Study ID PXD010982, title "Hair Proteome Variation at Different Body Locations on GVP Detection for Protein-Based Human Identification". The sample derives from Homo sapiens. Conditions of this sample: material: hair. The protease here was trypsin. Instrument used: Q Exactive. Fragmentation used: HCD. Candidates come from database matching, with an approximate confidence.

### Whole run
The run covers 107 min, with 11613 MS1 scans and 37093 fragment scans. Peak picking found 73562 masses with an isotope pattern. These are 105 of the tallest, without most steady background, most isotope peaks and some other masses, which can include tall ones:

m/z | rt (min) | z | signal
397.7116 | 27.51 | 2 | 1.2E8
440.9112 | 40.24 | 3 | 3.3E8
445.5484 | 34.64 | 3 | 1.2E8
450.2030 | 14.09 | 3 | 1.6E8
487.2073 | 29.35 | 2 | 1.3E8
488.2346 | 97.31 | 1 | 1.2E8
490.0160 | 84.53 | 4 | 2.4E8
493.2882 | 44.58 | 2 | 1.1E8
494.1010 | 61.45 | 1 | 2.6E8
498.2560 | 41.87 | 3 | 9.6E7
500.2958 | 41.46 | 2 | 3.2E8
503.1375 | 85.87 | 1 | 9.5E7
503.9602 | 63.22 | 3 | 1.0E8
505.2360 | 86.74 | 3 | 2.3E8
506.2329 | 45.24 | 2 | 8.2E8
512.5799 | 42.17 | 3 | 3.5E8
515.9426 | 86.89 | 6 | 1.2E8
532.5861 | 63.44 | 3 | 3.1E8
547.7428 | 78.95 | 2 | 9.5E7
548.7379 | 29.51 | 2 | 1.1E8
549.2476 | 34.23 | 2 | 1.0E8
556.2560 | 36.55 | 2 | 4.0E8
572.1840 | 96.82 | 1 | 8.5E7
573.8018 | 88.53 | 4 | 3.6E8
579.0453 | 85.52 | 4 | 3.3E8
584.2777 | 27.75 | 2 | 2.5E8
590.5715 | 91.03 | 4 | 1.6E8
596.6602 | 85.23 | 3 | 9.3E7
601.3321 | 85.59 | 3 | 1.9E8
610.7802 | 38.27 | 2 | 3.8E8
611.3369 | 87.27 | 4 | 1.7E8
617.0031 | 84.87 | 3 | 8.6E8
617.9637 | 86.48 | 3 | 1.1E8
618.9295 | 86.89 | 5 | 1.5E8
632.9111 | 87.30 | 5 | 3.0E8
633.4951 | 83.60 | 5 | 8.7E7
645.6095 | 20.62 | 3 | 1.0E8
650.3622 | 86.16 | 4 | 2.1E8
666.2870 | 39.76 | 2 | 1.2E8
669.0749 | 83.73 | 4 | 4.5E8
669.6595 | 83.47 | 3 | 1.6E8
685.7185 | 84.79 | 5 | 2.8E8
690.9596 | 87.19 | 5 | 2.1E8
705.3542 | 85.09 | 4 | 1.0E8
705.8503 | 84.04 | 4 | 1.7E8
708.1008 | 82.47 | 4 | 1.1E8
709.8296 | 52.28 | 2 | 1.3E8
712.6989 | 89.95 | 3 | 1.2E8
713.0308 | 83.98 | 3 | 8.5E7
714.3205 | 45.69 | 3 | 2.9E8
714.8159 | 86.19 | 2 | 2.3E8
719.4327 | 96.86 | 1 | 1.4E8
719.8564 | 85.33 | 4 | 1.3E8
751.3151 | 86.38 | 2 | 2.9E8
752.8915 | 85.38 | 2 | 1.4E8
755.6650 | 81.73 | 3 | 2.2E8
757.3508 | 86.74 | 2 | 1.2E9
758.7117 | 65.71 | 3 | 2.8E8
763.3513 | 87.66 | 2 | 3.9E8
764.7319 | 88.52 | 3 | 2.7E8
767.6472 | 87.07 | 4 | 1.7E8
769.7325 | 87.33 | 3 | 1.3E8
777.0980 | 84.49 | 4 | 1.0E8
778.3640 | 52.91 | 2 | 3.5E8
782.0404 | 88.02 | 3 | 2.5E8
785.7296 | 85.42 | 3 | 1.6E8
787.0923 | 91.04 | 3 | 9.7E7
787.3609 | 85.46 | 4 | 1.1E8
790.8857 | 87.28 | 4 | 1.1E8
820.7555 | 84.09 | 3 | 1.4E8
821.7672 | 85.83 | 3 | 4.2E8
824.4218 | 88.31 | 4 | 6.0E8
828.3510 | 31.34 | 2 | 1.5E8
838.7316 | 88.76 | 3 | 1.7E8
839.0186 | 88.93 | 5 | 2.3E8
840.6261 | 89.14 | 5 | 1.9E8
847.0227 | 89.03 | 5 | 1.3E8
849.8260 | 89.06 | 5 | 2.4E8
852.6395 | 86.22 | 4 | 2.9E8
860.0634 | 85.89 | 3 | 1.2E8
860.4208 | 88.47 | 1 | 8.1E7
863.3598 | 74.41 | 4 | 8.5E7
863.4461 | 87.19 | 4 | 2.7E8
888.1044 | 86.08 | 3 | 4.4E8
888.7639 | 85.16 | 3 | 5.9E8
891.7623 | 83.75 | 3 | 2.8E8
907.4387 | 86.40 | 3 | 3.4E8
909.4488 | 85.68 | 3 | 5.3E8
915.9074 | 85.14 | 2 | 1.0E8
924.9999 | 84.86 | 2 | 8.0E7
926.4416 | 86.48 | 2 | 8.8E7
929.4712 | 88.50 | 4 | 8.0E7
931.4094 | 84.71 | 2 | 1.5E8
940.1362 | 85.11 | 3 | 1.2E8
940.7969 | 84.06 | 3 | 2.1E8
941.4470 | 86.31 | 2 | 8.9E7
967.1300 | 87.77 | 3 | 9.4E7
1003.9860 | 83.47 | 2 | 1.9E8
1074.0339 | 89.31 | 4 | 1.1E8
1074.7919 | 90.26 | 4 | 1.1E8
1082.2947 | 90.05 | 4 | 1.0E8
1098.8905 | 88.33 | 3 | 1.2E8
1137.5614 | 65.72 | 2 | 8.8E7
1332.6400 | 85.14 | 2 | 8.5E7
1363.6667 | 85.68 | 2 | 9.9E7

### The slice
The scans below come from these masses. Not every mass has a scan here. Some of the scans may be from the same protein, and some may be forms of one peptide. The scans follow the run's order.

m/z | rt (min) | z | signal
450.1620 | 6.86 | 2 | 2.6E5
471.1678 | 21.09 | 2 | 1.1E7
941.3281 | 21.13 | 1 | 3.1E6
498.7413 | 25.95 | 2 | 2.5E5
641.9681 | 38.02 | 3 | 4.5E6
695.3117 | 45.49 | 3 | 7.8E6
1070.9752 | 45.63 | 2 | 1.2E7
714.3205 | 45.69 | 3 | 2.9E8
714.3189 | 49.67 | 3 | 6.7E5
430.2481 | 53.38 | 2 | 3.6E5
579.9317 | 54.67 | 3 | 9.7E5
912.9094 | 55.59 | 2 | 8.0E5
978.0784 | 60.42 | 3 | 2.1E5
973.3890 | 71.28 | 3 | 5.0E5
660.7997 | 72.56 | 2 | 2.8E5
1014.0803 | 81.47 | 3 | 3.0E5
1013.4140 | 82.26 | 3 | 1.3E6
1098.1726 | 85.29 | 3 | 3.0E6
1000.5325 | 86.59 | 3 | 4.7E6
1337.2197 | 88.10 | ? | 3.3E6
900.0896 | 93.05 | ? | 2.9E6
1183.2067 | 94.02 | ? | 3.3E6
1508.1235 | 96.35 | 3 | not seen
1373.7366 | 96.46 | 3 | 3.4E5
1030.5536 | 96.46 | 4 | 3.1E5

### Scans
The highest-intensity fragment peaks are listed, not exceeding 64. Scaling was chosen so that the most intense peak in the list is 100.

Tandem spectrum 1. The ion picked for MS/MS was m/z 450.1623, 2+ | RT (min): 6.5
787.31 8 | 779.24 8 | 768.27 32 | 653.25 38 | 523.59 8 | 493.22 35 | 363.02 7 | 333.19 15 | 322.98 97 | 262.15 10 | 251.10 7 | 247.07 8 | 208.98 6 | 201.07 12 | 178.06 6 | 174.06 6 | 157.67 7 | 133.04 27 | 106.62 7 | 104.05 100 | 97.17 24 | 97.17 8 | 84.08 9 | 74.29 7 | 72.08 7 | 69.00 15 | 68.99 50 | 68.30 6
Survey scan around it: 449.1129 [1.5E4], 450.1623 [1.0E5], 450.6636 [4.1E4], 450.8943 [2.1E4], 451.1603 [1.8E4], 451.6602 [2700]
Best candidate: MDC[+57.0215]C[+57.0215]ASR 99%
Peak labels: 104.05 is imm(M), 133.04 is imm(C(cam)), 247.07 is b2, 262.15 is y2, 333.19 is y3, 493.22 is y4, 653.25 is y5, 768.27 is y6

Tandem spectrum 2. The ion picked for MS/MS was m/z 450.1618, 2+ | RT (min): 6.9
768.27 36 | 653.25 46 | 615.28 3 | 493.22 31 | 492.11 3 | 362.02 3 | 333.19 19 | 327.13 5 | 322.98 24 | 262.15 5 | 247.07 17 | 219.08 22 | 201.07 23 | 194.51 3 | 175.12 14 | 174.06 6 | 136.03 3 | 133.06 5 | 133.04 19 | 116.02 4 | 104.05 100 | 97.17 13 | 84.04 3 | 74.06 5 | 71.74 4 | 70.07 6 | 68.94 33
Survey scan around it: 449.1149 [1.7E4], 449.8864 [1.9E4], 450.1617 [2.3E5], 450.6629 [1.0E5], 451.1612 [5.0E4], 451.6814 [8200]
Same precursor as scan 1 and at about the same time. Recurring here: that scan's b2, y2, y3, y4, y5 and y6.
Best candidate: MDC[+57.0215]C[+57.0215]ASR 99%
Peak labels: 104.05 is imm(M), 133.04 is imm(C(cam)), 175.12 is y1, 219.08 is a2, 247.07 is b2, 262.15 is y2, 327.13 is y5++, 333.19 is y3, 493.22 is y4, 653.25 is y5, 768.27 is y6

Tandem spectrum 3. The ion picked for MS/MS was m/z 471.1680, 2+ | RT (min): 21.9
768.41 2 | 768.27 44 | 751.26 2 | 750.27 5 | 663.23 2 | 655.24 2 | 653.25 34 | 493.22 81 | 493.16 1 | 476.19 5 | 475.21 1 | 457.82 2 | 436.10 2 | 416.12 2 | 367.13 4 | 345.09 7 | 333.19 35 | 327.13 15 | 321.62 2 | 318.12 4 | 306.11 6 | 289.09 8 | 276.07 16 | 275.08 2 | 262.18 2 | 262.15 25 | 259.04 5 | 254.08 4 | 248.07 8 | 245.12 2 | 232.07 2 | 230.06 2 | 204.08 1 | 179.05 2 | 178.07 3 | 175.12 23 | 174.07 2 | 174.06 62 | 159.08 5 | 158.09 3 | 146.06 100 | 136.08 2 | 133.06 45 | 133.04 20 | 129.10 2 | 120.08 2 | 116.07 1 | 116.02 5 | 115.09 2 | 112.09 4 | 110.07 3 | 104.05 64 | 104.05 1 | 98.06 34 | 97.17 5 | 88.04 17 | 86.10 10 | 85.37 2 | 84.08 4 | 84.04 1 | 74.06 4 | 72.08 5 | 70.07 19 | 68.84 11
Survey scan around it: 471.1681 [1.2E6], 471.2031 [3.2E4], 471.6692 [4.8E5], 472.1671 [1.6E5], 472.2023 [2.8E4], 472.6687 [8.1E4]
Relative to scan 1, the neutral mass is about 42.01 Da heavier. The peaks in common include that scan's y2, y3, y4, y5 and y6. Moved by the same mass: that scan's b2 to 289.09.
Best candidate: [+42.0106]-MDC[+57.0215]C[+57.0215]ASR 99%
Peak labels: 88.04 is imm(D), 104.05 is imm(M), 112.09 is imm(R-NH3), 133.04 is imm(C(cam)), 146.06 is a1, 158.09 is y1-NH3, 159.08 is internal AS, 174.06 is b1, 175.12 is y1, 204.08 is internal C[+57.0215]A-CO, 232.07 is internal C[+57.0215]A, 245.12 is y2-NH3, 248.07 is internal DC[+57.0215]-CO, 262.15 is y2, 276.07 is internal DC[+57.0215], 289.09 is b2, 318.12 is y5-H2O++, 327.13 is y5++, 333.19 is y3, 436.10 is internal DC[+57.0215]C[+57.0215], 475.21 is y4-H2O, 476.19 is y4-NH3, 493.22 is y4, 653.25 is y5, 750.27 is y6-H2O, 768.27 is y6

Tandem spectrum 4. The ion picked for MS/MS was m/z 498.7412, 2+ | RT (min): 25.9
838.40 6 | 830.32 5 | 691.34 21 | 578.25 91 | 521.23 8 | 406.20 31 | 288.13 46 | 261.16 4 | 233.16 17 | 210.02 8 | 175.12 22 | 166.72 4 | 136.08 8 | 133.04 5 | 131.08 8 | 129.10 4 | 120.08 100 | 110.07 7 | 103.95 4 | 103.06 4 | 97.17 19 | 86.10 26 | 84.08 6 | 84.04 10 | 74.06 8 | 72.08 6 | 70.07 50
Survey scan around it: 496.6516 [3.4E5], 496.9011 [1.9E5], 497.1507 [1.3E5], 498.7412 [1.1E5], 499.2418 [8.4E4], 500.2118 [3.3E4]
Best candidate: GTFLGDSGSR 99%
Peak labels: 74.06 is imm(T), 86.10 is imm(L/I), 120.08 is imm(F), 131.08 is a2, 175.12 is y1, 233.16 is internal FL-CO, 261.16 is internal FL, 288.13 is b3-H2O, 406.20 is y4, 521.23 is y5, 578.25 is y6, 691.34 is y7, 838.40 is y8

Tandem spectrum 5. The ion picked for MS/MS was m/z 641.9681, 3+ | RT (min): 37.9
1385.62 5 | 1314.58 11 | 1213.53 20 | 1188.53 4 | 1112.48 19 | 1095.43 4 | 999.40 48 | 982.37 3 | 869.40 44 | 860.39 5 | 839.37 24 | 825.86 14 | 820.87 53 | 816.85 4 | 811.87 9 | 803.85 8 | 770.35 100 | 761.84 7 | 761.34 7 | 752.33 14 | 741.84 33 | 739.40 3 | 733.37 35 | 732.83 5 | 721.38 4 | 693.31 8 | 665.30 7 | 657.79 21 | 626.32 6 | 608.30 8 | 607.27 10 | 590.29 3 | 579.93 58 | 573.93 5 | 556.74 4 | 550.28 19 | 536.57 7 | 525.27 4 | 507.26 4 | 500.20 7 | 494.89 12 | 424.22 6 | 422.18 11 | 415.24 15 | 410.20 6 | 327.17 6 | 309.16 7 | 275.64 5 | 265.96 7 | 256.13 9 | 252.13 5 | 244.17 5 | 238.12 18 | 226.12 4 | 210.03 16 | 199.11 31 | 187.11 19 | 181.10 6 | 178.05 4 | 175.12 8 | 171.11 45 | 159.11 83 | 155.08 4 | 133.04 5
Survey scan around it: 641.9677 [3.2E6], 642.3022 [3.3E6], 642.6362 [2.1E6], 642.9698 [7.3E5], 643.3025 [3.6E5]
Best candidate: SVPTGPATTIC[+57.0215]SSDKSC[+57.0215]R 99%
Peak labels: 133.04 is imm(C(cam)), 155.08 is internal GP, 159.11 is a2, 171.11 is internal PT-CO, 175.12 is y1, 181.10 is internal PT-H2O, 187.11 is b2, 199.11 is internal PT, 226.12 is internal GPA, 238.12 is internal PTG-H2O, 256.13 is internal PTG, 275.64 is y4++, 327.17 is internal TGPA, 422.18 is y3, 424.22 is b5-H2O, 500.20 is y8++, 525.27 is internal PTGPAT, 550.28 is y4, 556.74 is y9++, 579.93 is y16+++, 607.27 is y10++, 657.79 is y11++, 665.30 is y5, 693.31 is y12++, 732.83 is y13-H2O++, 741.84 is y13++, 752.33 is y6, 761.34 is y14-H2O++, 761.84 is y14-NH3++, 770.35 is y14++, 811.87 is y15-H2O++, 820.87 is y15++, 839.37 is y7, 860.39 is y16-H2O++, 869.40 is y16++, 982.37 is y8-NH3, 999.40 is y8, 1112.48 is y9, 1213.53 is y10, 1314.58 is y11, 1385.62 is y12

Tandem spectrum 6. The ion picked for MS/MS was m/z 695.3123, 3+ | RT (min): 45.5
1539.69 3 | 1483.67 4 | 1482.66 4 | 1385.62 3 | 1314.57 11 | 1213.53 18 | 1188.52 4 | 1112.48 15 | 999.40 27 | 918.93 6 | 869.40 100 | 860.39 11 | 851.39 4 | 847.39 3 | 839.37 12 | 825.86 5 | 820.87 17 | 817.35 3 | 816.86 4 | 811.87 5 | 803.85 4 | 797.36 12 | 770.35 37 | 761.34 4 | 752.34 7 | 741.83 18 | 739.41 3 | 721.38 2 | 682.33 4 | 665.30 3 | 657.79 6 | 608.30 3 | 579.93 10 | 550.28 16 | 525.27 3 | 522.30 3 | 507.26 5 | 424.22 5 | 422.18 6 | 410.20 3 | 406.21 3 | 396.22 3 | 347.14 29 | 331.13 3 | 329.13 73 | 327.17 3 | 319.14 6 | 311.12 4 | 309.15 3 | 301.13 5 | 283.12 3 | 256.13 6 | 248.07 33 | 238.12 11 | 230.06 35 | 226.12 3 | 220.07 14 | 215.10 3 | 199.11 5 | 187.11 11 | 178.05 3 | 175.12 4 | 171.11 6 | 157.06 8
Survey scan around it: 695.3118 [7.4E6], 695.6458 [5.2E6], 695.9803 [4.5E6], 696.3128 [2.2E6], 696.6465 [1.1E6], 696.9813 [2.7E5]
Relative to scan 5, this peptide measures about 160.03 Da heavier. The peaks in common include scan 5's y10, y11, y11++, y12, y13++, y15++, y16++ and y16+++. Shifted by that mass: that scan's b2 to 347.14 (b3 here).
Best candidate: C[+57.0215]SVPTGPATTIC[+57.0215]SSDKSC[+57.0215]R 99%
Peak labels: 171.11 is internal PT-CO, 175.12 is y1, 187.11 is internal SV, 199.11 is internal PT, 220.07 is a2, 226.12 is internal GPA, 230.06 is b2-H2O, 238.12 is internal PTG-H2O, 248.07 is b2, 256.13 is internal PTG, 319.14 is a3, 327.17 is internal TGPA, 329.13 is b3-H2O, 347.14 is b3, 422.18 is y3, 424.22 is internal PTGPA, 550.28 is y4, 579.93 is y16+++, 657.79 is y11++, 665.30 is y5, 741.83 is y13++, 752.34 is y6, 761.34 is y14-H2O++, 770.35 is b8, 811.87 is y15-H2O++, 820.87 is y15++, 839.37 is y7, 860.39 is y16-H2O++, 869.40 is y16++, 918.93 is y17++, 999.40 is y8, 1112.48 is y9, 1213.53 is y10, 1314.57 is y11, 1385.62 is y12, 1482.66 is y13, 1483.67 is y13 13C, 1539.69 is y14

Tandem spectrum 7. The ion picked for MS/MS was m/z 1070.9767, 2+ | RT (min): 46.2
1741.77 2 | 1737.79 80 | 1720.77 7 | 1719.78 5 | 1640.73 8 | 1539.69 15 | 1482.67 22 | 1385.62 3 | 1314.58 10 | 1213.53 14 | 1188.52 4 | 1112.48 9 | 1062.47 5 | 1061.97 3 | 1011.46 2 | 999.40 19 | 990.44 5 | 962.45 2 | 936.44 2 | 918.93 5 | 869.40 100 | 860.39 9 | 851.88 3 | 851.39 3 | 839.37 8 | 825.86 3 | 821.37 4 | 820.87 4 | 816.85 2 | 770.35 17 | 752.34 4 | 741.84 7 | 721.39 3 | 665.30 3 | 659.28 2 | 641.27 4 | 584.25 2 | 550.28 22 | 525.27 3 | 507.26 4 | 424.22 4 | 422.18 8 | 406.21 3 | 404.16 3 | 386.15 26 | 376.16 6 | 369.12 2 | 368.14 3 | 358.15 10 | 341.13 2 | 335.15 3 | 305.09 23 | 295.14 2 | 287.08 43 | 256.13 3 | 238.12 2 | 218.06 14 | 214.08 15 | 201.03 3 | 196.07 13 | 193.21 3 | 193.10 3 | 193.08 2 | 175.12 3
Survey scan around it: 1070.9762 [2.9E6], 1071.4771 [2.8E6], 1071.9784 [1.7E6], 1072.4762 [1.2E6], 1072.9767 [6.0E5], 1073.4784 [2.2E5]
Relative to scan 6, this peptide measures about 57.02 Da heavier. Recurring here: that scan's y11, y12, y13, y13++, y14, y15++, y16++ and y17++. Shifted by that mass: that scan's b2 to 305.09 (b3 here), b3 to 404.16 (b4 here).
Best candidate: GC[+57.0215]SVPTGPATTIC[+57.0215]SSDKSC[+57.0215]R 99%
Peak labels: 175.12 is y1, 218.06 is b2, 238.12 is internal PTG-H2O, 256.13 is internal PTG, 287.08 is b3-H2O, 305.09 is b3, 335.15 is y2, 376.16 is a4, 386.15 is b4-H2O, 404.16 is b4, 422.18 is y3, 424.22 is internal PTGPA, 525.27 is internal PTGPAT, 550.28 is y4, 584.25 is b6-H2O, 641.27 is b7-H2O, 659.28 is b7, 665.30 is y5, 741.84 is y13++, 752.34 is y6, 770.35 is y14++, 820.87 is y15++, 821.37 is y15++ 13C, 839.37 is y7, 851.39 is b17-H2O++, 851.88 is b17-H2O++ 13C, 860.39 is b17++, 869.40 is y16++, 918.93 is y17++, 962.45 is y18++, 999.40 is y8, 1011.46 is b11-H2O, 1061.97 is precursor-H2O++, 1062.47 is precursor-H2O++ 13C, 1112.48 is y9, 1213.53 is y10, 1314.58 is y11, 1385.62 is y12, 1482.67 is y13, 1539.69 is y14, 1640.73 is y15, 1719.78 is b17, 1720.77 is y16-NH3, 1737.79 is y16

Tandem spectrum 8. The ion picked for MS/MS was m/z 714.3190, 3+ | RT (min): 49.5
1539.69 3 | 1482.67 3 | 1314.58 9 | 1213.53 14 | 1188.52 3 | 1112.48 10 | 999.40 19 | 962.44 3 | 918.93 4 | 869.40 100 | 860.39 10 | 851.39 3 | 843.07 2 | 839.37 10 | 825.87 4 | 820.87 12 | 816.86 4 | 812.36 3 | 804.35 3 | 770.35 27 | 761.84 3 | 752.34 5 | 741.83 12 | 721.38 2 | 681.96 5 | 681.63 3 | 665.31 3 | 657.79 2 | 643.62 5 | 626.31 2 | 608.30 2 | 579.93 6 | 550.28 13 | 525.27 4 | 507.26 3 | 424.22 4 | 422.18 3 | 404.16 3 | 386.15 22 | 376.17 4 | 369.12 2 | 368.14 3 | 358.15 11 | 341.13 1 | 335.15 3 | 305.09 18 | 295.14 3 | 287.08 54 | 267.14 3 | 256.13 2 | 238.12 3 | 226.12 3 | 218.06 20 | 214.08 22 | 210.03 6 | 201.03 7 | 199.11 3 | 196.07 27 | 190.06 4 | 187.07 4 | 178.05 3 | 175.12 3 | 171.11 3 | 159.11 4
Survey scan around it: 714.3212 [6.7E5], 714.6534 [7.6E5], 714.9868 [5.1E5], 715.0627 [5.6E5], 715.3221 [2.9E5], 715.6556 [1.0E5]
The same neutral mass as scan 7, at another charge, but 3 min later. Recurring here: scan 7's y13, y13++, y14, y14++, y15++, y16++, y17++ and y18++.
Best candidate: GC[+57.0215]SVPTGPATTIC[+57.0215]SSDKSC[+57.0215]R 99%
Peak labels: 171.11 is internal PT-CO, 175.12 is y1, 190.06 is a2, 199.11 is internal PT, 218.06 is b2, 226.12 is internal GPA, 238.12 is internal PTG-H2O, 256.13 is internal PTG, 287.08 is b3-H2O, 305.09 is b3, 335.15 is y2, 376.17 is a4, 386.15 is b4-H2O, 404.16 is b4, 422.18 is y3, 424.22 is internal PTGPA, 525.27 is internal PTGPAT, 550.28 is y4, 657.79 is y11++, 665.31 is y5, 741.83 is y13++, 752.34 is y6, 761.84 is y14-NH3++, 770.35 is y14++, 812.36 is y15-NH3++, 820.87 is y15++, 839.37 is y7, 851.39 is b17-H2O++, 860.39 is b17++, 869.40 is y16++, 918.93 is y17++, 962.44 is y18++, 999.40 is y8, 1112.48 is y9, 1213.53 is y10, 1314.58 is y11, 1482.67 is y13, 1539.69 is y14

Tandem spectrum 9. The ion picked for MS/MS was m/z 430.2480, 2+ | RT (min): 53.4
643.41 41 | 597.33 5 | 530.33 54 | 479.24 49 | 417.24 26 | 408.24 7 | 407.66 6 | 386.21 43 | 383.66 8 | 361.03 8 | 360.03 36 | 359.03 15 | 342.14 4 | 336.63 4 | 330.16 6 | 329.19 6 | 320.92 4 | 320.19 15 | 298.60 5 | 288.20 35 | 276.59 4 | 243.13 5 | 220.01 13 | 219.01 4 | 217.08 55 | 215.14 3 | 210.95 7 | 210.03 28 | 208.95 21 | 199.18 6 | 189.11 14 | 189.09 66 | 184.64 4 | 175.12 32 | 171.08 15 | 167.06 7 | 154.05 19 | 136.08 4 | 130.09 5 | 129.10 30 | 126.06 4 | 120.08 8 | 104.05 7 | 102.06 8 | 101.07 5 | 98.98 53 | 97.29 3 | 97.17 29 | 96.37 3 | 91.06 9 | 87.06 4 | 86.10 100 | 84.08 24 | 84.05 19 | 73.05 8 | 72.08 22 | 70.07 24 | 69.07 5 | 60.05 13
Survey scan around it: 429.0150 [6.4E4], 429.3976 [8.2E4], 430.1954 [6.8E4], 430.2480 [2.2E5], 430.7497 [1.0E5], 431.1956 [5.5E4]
Best candidate: ESLILER 75%; alternatively something unlisted 25%
Peak labels: 60.05 is imm(S), 84.05 is imm(E-H2O), 86.10 is imm(L/I), 102.06 is a1, 175.12 is y1, 189.09 is a2, 217.08 is b2, 330.16 is b3, 417.24 is y3, 530.33 is y4, 643.41 is y5

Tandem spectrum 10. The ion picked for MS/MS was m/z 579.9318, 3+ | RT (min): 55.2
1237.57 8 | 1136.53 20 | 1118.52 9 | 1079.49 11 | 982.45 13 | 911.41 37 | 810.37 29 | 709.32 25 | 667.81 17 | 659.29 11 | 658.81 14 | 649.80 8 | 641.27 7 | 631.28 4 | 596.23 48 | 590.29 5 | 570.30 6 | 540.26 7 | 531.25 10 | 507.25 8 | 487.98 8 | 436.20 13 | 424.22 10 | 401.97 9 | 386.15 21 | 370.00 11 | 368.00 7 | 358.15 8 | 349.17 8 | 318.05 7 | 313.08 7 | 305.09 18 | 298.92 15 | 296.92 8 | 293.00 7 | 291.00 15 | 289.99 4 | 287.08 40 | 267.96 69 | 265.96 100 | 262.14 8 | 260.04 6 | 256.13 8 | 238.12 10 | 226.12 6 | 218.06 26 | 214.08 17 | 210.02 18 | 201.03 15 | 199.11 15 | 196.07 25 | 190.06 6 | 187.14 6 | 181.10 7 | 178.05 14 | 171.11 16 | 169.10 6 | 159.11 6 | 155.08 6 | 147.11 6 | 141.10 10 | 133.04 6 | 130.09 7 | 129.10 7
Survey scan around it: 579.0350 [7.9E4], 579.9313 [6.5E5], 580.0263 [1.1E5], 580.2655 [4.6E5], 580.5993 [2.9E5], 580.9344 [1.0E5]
Compared with scan 8, the neutral mass is about 403.16 Da lighter. The peaks in common include scan 8's b2 and b3. Shifted by that mass: scan 8's y4 to 147.11 (y1 here), y5 to 262.14 (y2 here), y6 to 349.17 (y3 here), y7 to 436.20 (y4 here), y8 to 596.23 (y5 here).
Best candidate: GC[+57.0215]SVPTGPATTIC[+57.0215]SSDK 99%
Peak labels: 129.10 is y1-H2O, 130.09 is y1-NH3, 133.04 is imm(C(cam)), 141.10 is internal PA-CO, 147.11 is y1, 155.08 is internal GP, 169.10 is internal PA, 171.11 is internal PT-CO, 181.10 is internal PT-H2O, 190.06 is a2, 199.11 is internal PT, 218.06 is b2, 226.12 is internal GPA, 238.12 is internal PTG-H2O, 256.13 is internal PTG, 262.14 is y2, 287.08 is b3-H2O, 305.09 is b3, 349.17 is y3, 386.15 is b4-H2O, 424.22 is internal PTGPA, 436.20 is y4, 531.25 is y10-H2O++, 540.26 is y10++, 596.23 is y5, 641.27 is b7-H2O, 658.81 is y13-H2O++, 659.29 is b7, 667.81 is y13++, 709.32 is y6, 810.37 is y7, 911.41 is y8, 982.45 is y9, 1079.49 is y10, 1118.52 is y11-H2O, 1136.53 is y11, 1237.57 is y12

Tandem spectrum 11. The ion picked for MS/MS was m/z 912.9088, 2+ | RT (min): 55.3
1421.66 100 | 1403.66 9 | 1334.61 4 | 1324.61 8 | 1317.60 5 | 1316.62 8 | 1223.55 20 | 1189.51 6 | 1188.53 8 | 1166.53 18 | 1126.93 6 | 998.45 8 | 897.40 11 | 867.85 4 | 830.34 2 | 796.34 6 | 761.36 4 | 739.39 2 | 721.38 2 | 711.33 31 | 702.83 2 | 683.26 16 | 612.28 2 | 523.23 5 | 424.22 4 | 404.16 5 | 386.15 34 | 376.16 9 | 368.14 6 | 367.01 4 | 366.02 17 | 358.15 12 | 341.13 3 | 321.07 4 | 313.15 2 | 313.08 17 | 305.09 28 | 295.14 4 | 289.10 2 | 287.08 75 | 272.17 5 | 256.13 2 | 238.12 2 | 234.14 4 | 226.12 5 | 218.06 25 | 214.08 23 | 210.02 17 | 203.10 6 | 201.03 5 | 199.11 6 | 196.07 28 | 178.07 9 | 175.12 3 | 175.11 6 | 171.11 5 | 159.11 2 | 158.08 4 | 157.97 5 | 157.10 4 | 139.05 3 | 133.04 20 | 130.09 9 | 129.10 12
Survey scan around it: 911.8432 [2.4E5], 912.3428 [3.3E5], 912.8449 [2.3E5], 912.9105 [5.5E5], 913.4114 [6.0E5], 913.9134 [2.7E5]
Relative to scan 10, this peptide measures about 87.03 Da heavier. Recurring here: that scan's b2 and b3. Shifted by that mass: scan 10's y1 to 234.14 (y2 here), y4 to 523.23 (y5 here), y5 to 683.26 (y6 here), y6 to 796.34 (y7 here), y7 to 897.40 (y8 here).
Best candidate: GC[+57.0215]SVPTGPATTIC[+57.0215]SSDKS 99%
Peak labels: 133.04 is imm(C(cam)), 171.11 is internal PT-CO, 175.11 is internal TT-CO, 199.11 is internal PT, 203.10 is internal TT, 218.06 is b2, 226.12 is internal GPA, 234.14 is y2, 238.12 is internal PTG-H2O, 256.13 is internal PTG, 287.08 is b3-H2O, 305.09 is b3, 376.16 is a4, 386.15 is b4-H2O, 404.16 is b4, 424.22 is internal PTGPA, 523.23 is y5, 612.28 is y12++, 683.26 is y6, 711.33 is y14++, 796.34 is y7, 897.40 is y8, 998.45 is y9, 1166.53 is y11, 1223.55 is y12, 1324.61 is y13, 1421.66 is y14

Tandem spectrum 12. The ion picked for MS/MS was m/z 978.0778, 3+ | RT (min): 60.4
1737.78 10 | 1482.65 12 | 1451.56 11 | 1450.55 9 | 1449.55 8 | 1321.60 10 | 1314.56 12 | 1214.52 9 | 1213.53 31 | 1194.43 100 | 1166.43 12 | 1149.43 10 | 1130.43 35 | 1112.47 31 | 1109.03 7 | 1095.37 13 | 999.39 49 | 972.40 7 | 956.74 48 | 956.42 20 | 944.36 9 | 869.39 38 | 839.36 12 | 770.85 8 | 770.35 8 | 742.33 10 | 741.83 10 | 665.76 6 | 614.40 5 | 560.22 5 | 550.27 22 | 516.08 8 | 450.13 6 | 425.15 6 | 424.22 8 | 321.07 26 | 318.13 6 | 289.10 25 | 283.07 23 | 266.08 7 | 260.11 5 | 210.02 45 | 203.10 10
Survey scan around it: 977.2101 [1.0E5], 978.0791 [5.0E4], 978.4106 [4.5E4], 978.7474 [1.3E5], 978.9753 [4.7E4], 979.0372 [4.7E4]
Compared with scan 7, this peptide measures about 791.27 Da heavier. Recurring here: that scan's y9, y10, y11, y13, y13++, y14++, y16 and y16++. Shifted by that mass: scan 7's b7 to 1450.55 (b13 here).
Best candidate: [+42.0106]-DC[+57.0215]C[+57.0215]ASRGC[+57.0215]SVPTGPATTIC[+57.0215]SSDKSC[+57.0215]R 90%
Peak labels: 318.13 is y2-NH3, 424.22 is internal PTGPA, 425.15 is b7++, 550.27 is y4, 741.83 is y13++, 770.35 is y14++, 770.85 is y14++ 13C, 839.36 is y7, 869.39 is y16++, 972.40 is precursor-NH3+++, 999.39 is y8, 1112.47 is y9, 1213.53 is y10, 1314.56 is y11, 1450.55 is b13, 1451.56 is b13 13C, 1482.65 is y13, 1737.78 is y16

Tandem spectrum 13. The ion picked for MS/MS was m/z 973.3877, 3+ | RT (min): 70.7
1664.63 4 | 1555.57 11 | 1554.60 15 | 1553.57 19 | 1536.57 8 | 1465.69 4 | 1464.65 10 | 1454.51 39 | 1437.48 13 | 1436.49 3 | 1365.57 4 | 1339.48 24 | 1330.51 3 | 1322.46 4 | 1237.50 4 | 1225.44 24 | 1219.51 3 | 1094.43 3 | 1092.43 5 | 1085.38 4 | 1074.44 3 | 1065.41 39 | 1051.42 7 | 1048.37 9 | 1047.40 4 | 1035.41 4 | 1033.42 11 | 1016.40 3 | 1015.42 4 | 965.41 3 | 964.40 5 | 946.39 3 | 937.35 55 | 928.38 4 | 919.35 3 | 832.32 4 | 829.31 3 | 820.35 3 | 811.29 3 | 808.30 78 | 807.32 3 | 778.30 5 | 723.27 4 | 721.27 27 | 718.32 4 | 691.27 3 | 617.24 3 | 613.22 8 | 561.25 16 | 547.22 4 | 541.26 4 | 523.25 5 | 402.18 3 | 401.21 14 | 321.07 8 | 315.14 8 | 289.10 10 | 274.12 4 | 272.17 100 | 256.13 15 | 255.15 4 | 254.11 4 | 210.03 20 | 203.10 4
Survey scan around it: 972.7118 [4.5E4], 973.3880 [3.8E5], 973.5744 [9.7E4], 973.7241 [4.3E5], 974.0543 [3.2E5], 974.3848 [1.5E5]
Best candidate: VSSPSTC[+57.0215]TGSSWQVDNC[+57.0215]QESC[+57.0215]C[+57.0215]EPR 99%
Peak labels: 255.15 is y2-NH3, 256.13 is b3-H2O, 272.17 is y2, 274.12 is internal SW, 289.10 is internal C[+57.0215]Q, 315.14 is internal WQ, 321.07 is internal C[+57.0215]C[+57.0215], 401.21 is y3, 402.18 is internal SWQ, 541.26 is b6-H2O, 547.22 is internal PSTC[+57.0215]T, 561.25 is y4, 613.22 is y9++, 721.27 is y5, 808.30 is y6, 820.35 is b8, 832.32 is y13-H2O++, 919.35 is y7-H2O, 937.35 is y7, 946.39 is b10-H2O, 964.40 is b10, 1033.42 is b11-H2O, 1047.40 is y8-H2O, 1048.37 is y8-NH3, 1051.42 is b11, 1065.41 is y8, 1219.51 is b12-H2O, 1225.44 is y9, 1237.50 is b12, 1322.46 is y10-NH3, 1339.48 is y10, 1365.57 is b13, 1436.49 is y11-H2O, 1437.48 is y11-NH3, 1454.51 is y11, 1464.65 is b14, 1536.57 is y12-NH3, 1553.57 is y12, 1664.63 is y13-NH3

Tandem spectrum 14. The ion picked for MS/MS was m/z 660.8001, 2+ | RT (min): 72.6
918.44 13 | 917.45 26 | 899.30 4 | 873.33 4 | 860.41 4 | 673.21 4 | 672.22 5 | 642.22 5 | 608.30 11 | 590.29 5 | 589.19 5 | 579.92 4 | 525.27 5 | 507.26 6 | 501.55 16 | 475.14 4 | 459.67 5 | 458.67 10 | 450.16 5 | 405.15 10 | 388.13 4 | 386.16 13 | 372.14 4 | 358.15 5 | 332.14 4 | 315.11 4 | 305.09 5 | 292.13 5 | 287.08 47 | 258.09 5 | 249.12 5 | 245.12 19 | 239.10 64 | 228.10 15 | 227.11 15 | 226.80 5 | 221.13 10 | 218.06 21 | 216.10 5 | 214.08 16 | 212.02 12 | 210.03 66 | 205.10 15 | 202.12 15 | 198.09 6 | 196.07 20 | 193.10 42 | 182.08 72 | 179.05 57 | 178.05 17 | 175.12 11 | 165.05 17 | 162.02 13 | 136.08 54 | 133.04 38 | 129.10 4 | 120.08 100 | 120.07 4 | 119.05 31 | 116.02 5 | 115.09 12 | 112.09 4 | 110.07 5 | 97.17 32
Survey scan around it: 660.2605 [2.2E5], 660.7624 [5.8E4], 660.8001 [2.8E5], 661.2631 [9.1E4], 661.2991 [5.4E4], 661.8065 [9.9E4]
Relative to scan 10, the neutral mass is about 417.19 Da lighter. Recurring here: that scan's b2 and b3. Moved by the same mass: that scan's y5 to 179.05 (y1 here), y6 to 292.13 (y2 here).
Best candidate: GC[+57.0215]SVPTGPATTIC[+57.0215] 70%; alternatively something unlisted 30%
Peak labels: 133.04 is imm(C(cam)), 179.05 is y1, 218.06 is b2, 287.08 is b3-H2O, 292.13 is y2, 305.09 is b3

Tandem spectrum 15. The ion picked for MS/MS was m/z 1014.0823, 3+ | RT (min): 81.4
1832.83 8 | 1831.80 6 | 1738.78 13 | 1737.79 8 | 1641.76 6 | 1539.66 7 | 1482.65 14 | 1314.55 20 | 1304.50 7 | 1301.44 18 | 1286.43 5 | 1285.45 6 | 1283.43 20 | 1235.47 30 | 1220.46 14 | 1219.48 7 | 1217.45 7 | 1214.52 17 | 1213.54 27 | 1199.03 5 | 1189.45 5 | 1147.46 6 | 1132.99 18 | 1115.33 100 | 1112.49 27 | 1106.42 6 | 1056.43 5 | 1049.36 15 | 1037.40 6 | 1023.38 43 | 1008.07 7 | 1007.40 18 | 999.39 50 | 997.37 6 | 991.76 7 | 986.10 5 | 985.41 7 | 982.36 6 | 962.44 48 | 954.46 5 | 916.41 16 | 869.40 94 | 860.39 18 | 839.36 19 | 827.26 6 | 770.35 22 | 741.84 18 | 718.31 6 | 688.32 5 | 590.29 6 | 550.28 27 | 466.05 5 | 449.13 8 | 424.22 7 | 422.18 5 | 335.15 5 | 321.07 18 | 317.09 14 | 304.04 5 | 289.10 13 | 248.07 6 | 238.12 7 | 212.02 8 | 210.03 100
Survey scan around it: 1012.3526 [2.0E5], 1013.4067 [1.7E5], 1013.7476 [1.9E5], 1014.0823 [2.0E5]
Best candidate: M[+15.9949]DC[+57.0215]C[+57.0215]ASRGC[+57.0215]SVPTGPATTIC[+57.0215]SSDKSC[+57.0215]R via the M+3 peak 90%
Peak labels: 248.07 is internal C[+57.0215]S, 321.07 is internal C[+57.0215]C[+57.0215], 335.15 is y2, 422.18 is y3, 424.22 is internal PTGPA, 550.28 is y4, 741.84 is y13++, 770.35 is y14++, 839.36 is y7, 860.39 is y16-H2O++, 869.40 is y16++, 962.44 is y18++, 982.36 is y8-NH3, 999.39 is y8, 1007.40 is precursor-NH3+++, 1112.49 is y9, 1213.54 is y10, 1235.47 is b23-H2O++, 1283.43 is b11-NH3, 1314.55 is y11, 1482.65 is y13, 1737.79 is y16

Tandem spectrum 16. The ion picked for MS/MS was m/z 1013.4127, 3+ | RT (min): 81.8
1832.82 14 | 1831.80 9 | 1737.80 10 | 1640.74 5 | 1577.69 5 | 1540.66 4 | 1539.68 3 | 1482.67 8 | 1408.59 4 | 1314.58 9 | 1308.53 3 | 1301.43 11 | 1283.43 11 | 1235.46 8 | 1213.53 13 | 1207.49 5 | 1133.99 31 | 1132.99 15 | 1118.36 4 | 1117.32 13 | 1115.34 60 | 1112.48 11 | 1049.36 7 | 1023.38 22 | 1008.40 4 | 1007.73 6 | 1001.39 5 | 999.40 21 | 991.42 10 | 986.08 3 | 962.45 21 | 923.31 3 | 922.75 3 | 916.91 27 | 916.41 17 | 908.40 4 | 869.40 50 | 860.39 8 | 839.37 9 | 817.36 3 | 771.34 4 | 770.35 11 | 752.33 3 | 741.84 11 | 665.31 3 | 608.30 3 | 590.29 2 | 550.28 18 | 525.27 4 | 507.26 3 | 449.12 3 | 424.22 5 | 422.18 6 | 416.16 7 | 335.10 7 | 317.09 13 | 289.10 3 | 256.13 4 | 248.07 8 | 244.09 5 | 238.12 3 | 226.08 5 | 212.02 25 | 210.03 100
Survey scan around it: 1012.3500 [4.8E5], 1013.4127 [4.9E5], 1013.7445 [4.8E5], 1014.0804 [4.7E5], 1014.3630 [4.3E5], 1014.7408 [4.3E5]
Compared with scan 7, the neutral mass is about 897.28 Da heavier. Recurring here: that scan's y13, y13++, y14, y14++, y15, y16, y16++ and y18++. Shifted by that mass: scan 7's b2 to 1115.34 (b9 here), b4 to 1301.43 (b11 here).
Best candidate: M[+15.9949]DC[+57.0215]C[+57.0215]ASR[+0.9840]GC[+57.0215]SVPTGPATTIC[+57.0215]SSDKSC[+57.0215]R 80%; alternatively something unlisted 20%
Peak labels: 238.12 is internal PTG-H2O, 248.07 is internal C[+57.0215]S, 256.13 is internal PTG, 317.09 is internal C[+57.0215]SS-H2O, 335.10 is internal C[+57.0215]SS, 422.18 is y3, 424.22 is internal PTGPA, 525.27 is internal PTGPAT, 550.28 is y4, 665.31 is y5, 741.84 is y13++, 752.33 is y6, 770.35 is y14++, 839.37 is y7, 860.39 is y16-H2O++, 869.40 is y16++, 962.45 is y18++, 999.40 is y8, 1007.73 is precursor-NH3+++, 1112.48 is y9, 1115.34 is b9, 1213.53 is y10, 1283.43 is b11-H2O, 1301.43 is b11, 1314.58 is y11, 1482.67 is y13, 1539.68 is y14, 1640.74 is y15, 1737.80 is y16

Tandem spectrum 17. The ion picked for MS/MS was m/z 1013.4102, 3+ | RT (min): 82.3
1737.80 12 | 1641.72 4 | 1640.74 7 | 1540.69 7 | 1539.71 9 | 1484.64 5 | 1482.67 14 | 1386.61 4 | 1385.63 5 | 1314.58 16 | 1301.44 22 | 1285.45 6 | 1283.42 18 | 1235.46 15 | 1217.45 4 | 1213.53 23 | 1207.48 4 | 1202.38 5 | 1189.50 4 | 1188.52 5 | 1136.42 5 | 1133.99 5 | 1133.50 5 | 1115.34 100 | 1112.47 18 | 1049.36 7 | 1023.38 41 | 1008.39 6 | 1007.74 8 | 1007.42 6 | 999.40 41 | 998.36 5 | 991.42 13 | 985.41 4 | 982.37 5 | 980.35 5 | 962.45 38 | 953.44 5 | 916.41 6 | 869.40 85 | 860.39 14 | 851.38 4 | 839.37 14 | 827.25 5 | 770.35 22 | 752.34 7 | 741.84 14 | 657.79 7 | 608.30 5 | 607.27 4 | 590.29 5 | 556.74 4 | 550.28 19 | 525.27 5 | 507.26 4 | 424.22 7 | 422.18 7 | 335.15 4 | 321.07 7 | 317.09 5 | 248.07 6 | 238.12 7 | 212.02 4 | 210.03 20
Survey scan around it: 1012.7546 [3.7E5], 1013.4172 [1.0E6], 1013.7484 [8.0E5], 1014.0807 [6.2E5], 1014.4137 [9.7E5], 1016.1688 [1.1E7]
Against scan 7, this peptide measures about 897.27 Da heavier. Recurring here: that scan's y11, y13, y13++, y14++, y15, y16, y16++ and y18++. Shifted by that mass: scan 7's b2 to 1115.34 (b9 here), b3 to 1202.38 (b10 here), b4 to 1301.44 (b11 here).
Best candidate: M[+15.9949]DC[+57.0215]C[+57.0215]ASR[+0.9840]GC[+57.0215]SVPTGPATTIC[+57.0215]SSDKSC[+57.0215]R 65%; alternatively something unlisted 35%
Peak labels: 248.07 is internal C[+57.0215]S, 321.07 is internal C[+57.0215]C[+57.0215], 335.15 is y2, 422.18 is y3, 424.22 is internal PTGPA, 525.27 is internal PTGPAT, 550.28 is y4, 556.74 is y9++, 607.27 is y10++, 657.79 is y11++, 741.84 is y13++, 752.34 is y6, 770.35 is y14++, 839.37 is y7, 860.39 is y16-H2O++, 869.40 is y16++, 953.44 is y18-H2O++, 962.45 is y18++, 982.37 is y8-NH3, 999.40 is y8, 1007.74 is precursor-NH3+++, 1112.47 is y9, 1115.34 is b9, 1202.38 is b10, 1213.53 is y10, 1283.42 is b11-H2O, 1301.44 is b11, 1314.58 is y11, 1482.67 is y13, 1640.74 is y15, 1737.80 is y16

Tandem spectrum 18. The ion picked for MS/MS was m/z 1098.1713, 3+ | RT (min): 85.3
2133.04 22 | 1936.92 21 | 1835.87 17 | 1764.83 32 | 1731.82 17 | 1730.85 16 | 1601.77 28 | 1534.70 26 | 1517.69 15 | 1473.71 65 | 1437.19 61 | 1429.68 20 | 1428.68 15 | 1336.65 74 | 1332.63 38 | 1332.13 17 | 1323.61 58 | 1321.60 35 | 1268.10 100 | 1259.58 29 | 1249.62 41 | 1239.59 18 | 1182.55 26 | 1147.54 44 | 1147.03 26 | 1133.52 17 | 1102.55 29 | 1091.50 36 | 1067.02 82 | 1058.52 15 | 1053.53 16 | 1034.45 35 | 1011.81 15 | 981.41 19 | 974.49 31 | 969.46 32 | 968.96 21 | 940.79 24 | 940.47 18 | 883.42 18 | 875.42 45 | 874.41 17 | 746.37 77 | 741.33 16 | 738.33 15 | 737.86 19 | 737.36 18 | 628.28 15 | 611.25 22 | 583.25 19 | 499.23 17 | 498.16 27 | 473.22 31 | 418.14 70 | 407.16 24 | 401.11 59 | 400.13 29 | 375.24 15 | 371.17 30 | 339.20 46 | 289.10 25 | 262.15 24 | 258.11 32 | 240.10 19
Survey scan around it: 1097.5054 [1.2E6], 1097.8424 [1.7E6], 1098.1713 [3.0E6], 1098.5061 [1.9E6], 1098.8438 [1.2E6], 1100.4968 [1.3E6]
Best candidate: QEC[+57.0215]PLQGNAC[+57.0215]PVTAYQHSFQVENQELSR via the M+2 peak 99%
Peak labels: 240.10 is b2-H2O, 258.11 is b2, 262.15 is y2, 339.20 is internal PLQ, 371.17 is internal C[+57.0215]PL, 375.24 is y3, 400.13 is b3-H2O, 401.11 is b3-NH3, 418.14 is b3, 498.16 is b4-NH3, 499.23 is internal C[+57.0215]PLQ, 611.25 is b5-NH3, 628.28 is b5, 737.36 is y12++, 737.86 is y12++ 13C, 738.33 is b6-H2O, 874.41 is y14-NH3++, 875.42 is y7, 968.96 is y16++, 969.46 is y16++ 13C, 974.49 is y8, 981.41 is b9-NH3, 1058.52 is y18-NH3++, 1067.02 is y18++, 1091.50 is precursor-H2O+++, 1102.55 is y9, 1147.03 is y19++, 1147.54 is y19++ 13C, 1182.55 is y20++, 1239.59 is y21++, 1249.62 is y10, 1259.58 is y22-NH3++, 1268.10 is y22++, 1323.61 is y23-NH3++, 1332.13 is y23++, 1332.63 is y23++ 13C, 1336.65 is y11, 1428.68 is y25-NH3++, 1437.19 is y25++, 1473.71 is y12, 1601.77 is y13, 1764.83 is y14, 1835.87 is y15, 1936.92 is y16, 2133.04 is y18

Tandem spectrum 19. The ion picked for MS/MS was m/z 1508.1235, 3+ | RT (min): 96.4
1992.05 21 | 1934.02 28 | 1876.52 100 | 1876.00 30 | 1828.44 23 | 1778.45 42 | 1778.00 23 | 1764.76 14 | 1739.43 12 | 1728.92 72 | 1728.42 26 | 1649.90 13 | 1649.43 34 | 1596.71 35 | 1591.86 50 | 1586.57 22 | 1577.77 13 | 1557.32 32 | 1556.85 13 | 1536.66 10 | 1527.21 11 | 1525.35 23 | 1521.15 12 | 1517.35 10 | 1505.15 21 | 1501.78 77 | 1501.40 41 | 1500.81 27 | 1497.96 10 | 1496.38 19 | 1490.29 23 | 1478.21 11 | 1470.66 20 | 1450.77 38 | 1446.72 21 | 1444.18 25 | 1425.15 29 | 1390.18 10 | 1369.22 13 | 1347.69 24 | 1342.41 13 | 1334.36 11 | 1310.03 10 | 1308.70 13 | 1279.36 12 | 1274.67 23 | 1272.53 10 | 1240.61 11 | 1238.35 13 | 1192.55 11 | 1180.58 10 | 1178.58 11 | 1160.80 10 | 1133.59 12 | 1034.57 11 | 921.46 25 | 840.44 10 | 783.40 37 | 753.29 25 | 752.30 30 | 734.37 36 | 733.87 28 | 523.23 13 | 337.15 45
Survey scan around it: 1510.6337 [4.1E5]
Best candidate: QPQWDDPVVC[+57.0215]IALVTN[+0.9840]AWVFLLLYIVPELC[+57.0215]ILYRSC[+57.0215]R via the M+1 peak 85%; alternatively QPQWDDPVVC[+57.0215]IALVTNAWVFLLLYIVPELC[+57.0215]ILYRSC[+57.0215]R via the M+2 peak 5%
Either deamidation, or the instrument picked a heavier isotope.
Peak labels (best match): 337.15 is b3-NH3, 523.23 is b4-NH3, 733.87 is y11++, 734.37 is y11++ 13C, 752.30 is b6-H2O, 753.29 is b6-NH3, 783.40 is y12++, 921.46 is y14++, 1034.57 is y16++, 1240.61 is y9, 1450.77 is y23++, 1501.78 is precursor-H2O+++, 1556.85 is y25++, 1728.92 is y28++, 1778.45 is y29++, 1876.52 is y31++, 1934.02 is y32++

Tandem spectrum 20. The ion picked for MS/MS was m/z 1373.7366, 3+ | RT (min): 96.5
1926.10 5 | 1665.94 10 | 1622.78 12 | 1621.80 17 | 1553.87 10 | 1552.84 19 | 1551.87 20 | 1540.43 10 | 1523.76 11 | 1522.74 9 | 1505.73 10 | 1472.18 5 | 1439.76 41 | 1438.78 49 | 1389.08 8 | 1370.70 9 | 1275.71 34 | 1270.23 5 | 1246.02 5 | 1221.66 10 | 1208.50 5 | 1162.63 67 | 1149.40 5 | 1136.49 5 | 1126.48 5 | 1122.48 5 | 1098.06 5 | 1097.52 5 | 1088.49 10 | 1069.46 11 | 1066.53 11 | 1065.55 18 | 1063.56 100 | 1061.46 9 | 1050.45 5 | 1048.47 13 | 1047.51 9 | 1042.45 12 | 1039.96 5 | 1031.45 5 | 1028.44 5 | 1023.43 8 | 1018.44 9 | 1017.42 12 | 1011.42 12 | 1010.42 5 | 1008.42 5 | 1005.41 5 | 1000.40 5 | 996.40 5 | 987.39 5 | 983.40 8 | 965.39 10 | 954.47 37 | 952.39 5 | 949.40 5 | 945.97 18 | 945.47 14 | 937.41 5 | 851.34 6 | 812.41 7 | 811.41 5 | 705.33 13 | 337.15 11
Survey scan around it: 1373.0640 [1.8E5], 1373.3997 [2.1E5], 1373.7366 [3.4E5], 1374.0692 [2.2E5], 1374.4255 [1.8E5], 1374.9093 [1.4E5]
Best candidate: QPQWDDPVVC[+57.0215]IALVTNAWVFLLLYIVPELC[+57.0215]ILYR via the M+2 peak 60%; alternatively something unlisted 40%
Peak labels: 337.15 is b3-NH3, 949.40 is b8-NH3, 1048.47 is b9-NH3, 1063.56 is y8, 1162.63 is y9, 1208.50 is b10-NH3, 1275.71 is y10, 1438.78 is y11, 1522.74 is b13, 1551.87 is y12, 1621.80 is b14, 1665.94 is y28-NH3++

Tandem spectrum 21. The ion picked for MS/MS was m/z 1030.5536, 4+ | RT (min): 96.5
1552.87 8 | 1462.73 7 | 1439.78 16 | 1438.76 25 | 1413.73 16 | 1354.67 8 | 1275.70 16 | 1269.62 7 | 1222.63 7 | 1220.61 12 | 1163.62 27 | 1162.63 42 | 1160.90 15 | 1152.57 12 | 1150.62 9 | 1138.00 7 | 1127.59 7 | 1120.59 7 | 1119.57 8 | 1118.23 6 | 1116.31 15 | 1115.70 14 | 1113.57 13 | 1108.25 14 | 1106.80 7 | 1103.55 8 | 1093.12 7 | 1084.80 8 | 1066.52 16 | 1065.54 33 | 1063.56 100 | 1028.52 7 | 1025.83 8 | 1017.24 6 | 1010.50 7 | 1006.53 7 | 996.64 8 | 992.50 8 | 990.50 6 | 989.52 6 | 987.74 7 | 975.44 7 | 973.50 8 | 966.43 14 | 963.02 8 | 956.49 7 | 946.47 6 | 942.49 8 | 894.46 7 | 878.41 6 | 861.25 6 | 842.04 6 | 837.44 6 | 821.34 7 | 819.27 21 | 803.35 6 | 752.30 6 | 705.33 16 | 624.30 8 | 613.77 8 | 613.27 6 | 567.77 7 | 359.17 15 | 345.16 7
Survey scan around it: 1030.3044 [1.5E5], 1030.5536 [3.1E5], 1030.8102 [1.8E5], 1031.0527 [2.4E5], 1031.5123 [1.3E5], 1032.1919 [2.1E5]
Best candidate: QPQWDDPVVC[+57.0215]IALVTNAWVFLLLYIVPELC[+57.0215]ILYR via the M+2 peak 55%; alternatively something unlisted 45%
Peak labels: 345.16 is internal C[+57.0215]IA, 752.30 is b6-H2O, 966.43 is b8, 1063.56 is y8, 1162.63 is y9, 1275.70 is y10, 1438.76 is y11

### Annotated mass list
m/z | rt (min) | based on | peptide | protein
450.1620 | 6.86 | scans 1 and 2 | MDC[+57.0215]C[+57.0215]ASR | KRTAP3-3 (or a close relative)
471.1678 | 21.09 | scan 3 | [+42.0106]-MDC[+57.0215]C[+57.0215]ASR | KRTAP3-3 (or a close relative)
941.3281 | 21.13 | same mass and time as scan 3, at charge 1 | [+42.0106]-MDC[+57.0215]C[+57.0215]ASR | KRTAP3-3 (or a close relative)
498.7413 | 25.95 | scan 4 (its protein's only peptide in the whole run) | GTFLGDSGSR | GPRC5D (rests on one peptide)
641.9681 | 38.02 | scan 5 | SVPTGPATTIC[+57.0215]SSDKSC[+57.0215]R | KRTAP3-3 (or a close relative)
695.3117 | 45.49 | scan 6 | C[+57.0215]SVPTGPATTIC[+57.0215]SSDKSC[+57.0215]R | KRTAP3-3 (or a close relative)
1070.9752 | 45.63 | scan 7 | GC[+57.0215]SVPTGPATTIC[+57.0215]SSDKSC[+57.0215]R | KRTAP3-3 (or a close relative)
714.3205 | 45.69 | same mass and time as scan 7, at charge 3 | GC[+57.0215]SVPTGPATTIC[+57.0215]SSDKSC[+57.0215]R | KRTAP3-3 (or a close relative)
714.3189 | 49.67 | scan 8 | GC[+57.0215]SVPTGPATTIC[+57.0215]SSDKSC[+57.0215]R | KRTAP3-3 (or a close relative)
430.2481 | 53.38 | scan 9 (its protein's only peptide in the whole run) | ESLILER (uncertain) | CCDC144A (or a close relative), if the peptide is right (rests on one peptide)
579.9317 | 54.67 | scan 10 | GC[+57.0215]SVPTGPATTIC[+57.0215]SSDK | KRTAP3-3 (or a close relative)
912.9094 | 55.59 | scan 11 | GC[+57.0215]SVPTGPATTIC[+57.0215]SSDKS | KRTAP3-3 (or a close relative)
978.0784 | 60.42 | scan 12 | [+42.0106]-DC[+57.0215]C[+57.0215]ASRGC[+57.0215]SVPTGPATTIC[+57.0215]SSDKSC[+57.0215]R | KRTAP3-3 (or a close relative)
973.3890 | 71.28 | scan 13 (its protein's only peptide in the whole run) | VSSPSTC[+57.0215]TGSSWQVDNC[+57.0215]QESC[+57.0215]C[+57.0215]EPR | KRTAP10-8 (or a close relative) (rests on one peptide)
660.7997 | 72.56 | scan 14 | GC[+57.0215]SVPTGPATTIC[+57.0215] (uncertain) | KRTAP3-3 (or a close relative), if the peptide is right
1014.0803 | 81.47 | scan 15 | M[+15.9949]DC[+57.0215]C[+57.0215]ASRGC[+57.0215]SVPTGPATTIC[+57.0215]SSDKSC[+57.0215]R via the M+3 peak | KRTAP3-3 (or a close relative)
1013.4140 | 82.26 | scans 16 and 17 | M[+15.9949]DC[+57.0215]C[+57.0215]ASR[+0.9840]GC[+57.0215]SVPTGPATTIC[+57.0215]SSDKSC[+57.0215]R (uncertain) | KRTAP3-3 (or a close relative), if the peptide is right
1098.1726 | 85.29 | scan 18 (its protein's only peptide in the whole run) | QEC[+57.0215]PLQGNAC[+57.0215]PVTAYQHSFQVENQELSR via the M+2 peak | GPRC5D (or a close relative) (rests on one peptide)
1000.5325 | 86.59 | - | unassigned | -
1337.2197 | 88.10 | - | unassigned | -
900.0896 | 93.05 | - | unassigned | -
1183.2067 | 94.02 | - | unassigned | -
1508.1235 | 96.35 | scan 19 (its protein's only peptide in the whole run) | QPQWDDPVVC[+57.0215]IALVTN[+0.9840]AWVFLLLYIVPELC[+57.0215]ILYRSC[+57.0215]R via the M+1 peak | GPRC5D (or a close relative) (rests on one peptide)
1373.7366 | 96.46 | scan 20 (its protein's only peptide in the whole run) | QPQWDDPVVC[+57.0215]IALVTNAWVFLLLYIVPELC[+57.0215]ILYR via the M+2 peak (uncertain) | GPRC5D (or a close relative), if the peptide is right (rests on one peptide)
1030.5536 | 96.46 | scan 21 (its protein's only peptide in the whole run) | QPQWDDPVVC[+57.0215]IALVTNAWVFLLLYIVPELC[+57.0215]ILYR via the M+2 peak (uncertain) | GPRC5D (or a close relative), if the peptide is right (rests on one peptide)

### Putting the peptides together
- Scans 1, 2, 3, 5, 6, 7, 8, 10, 11, 12 and 15: 8 peptides of Keratin-associated protein 3-3 (KRTAP3-3, Q9BYR6). These scans cover residues 1-27 of its 98 residues. 3 of the peptides could also come from a close relative. Scans 14, 16 and 17 may belong here too.
- Scans 4, 18 and 19: 3 peptides of Isoform 3 of G-protein coupled receptor family C group 5 member D (GPRC5D, Q9NZD1-3). These scans cover residues 234-308 of its 323 residues. 2 of the peptides could also come from a close relative. Scans 20 and 21 may belong here too.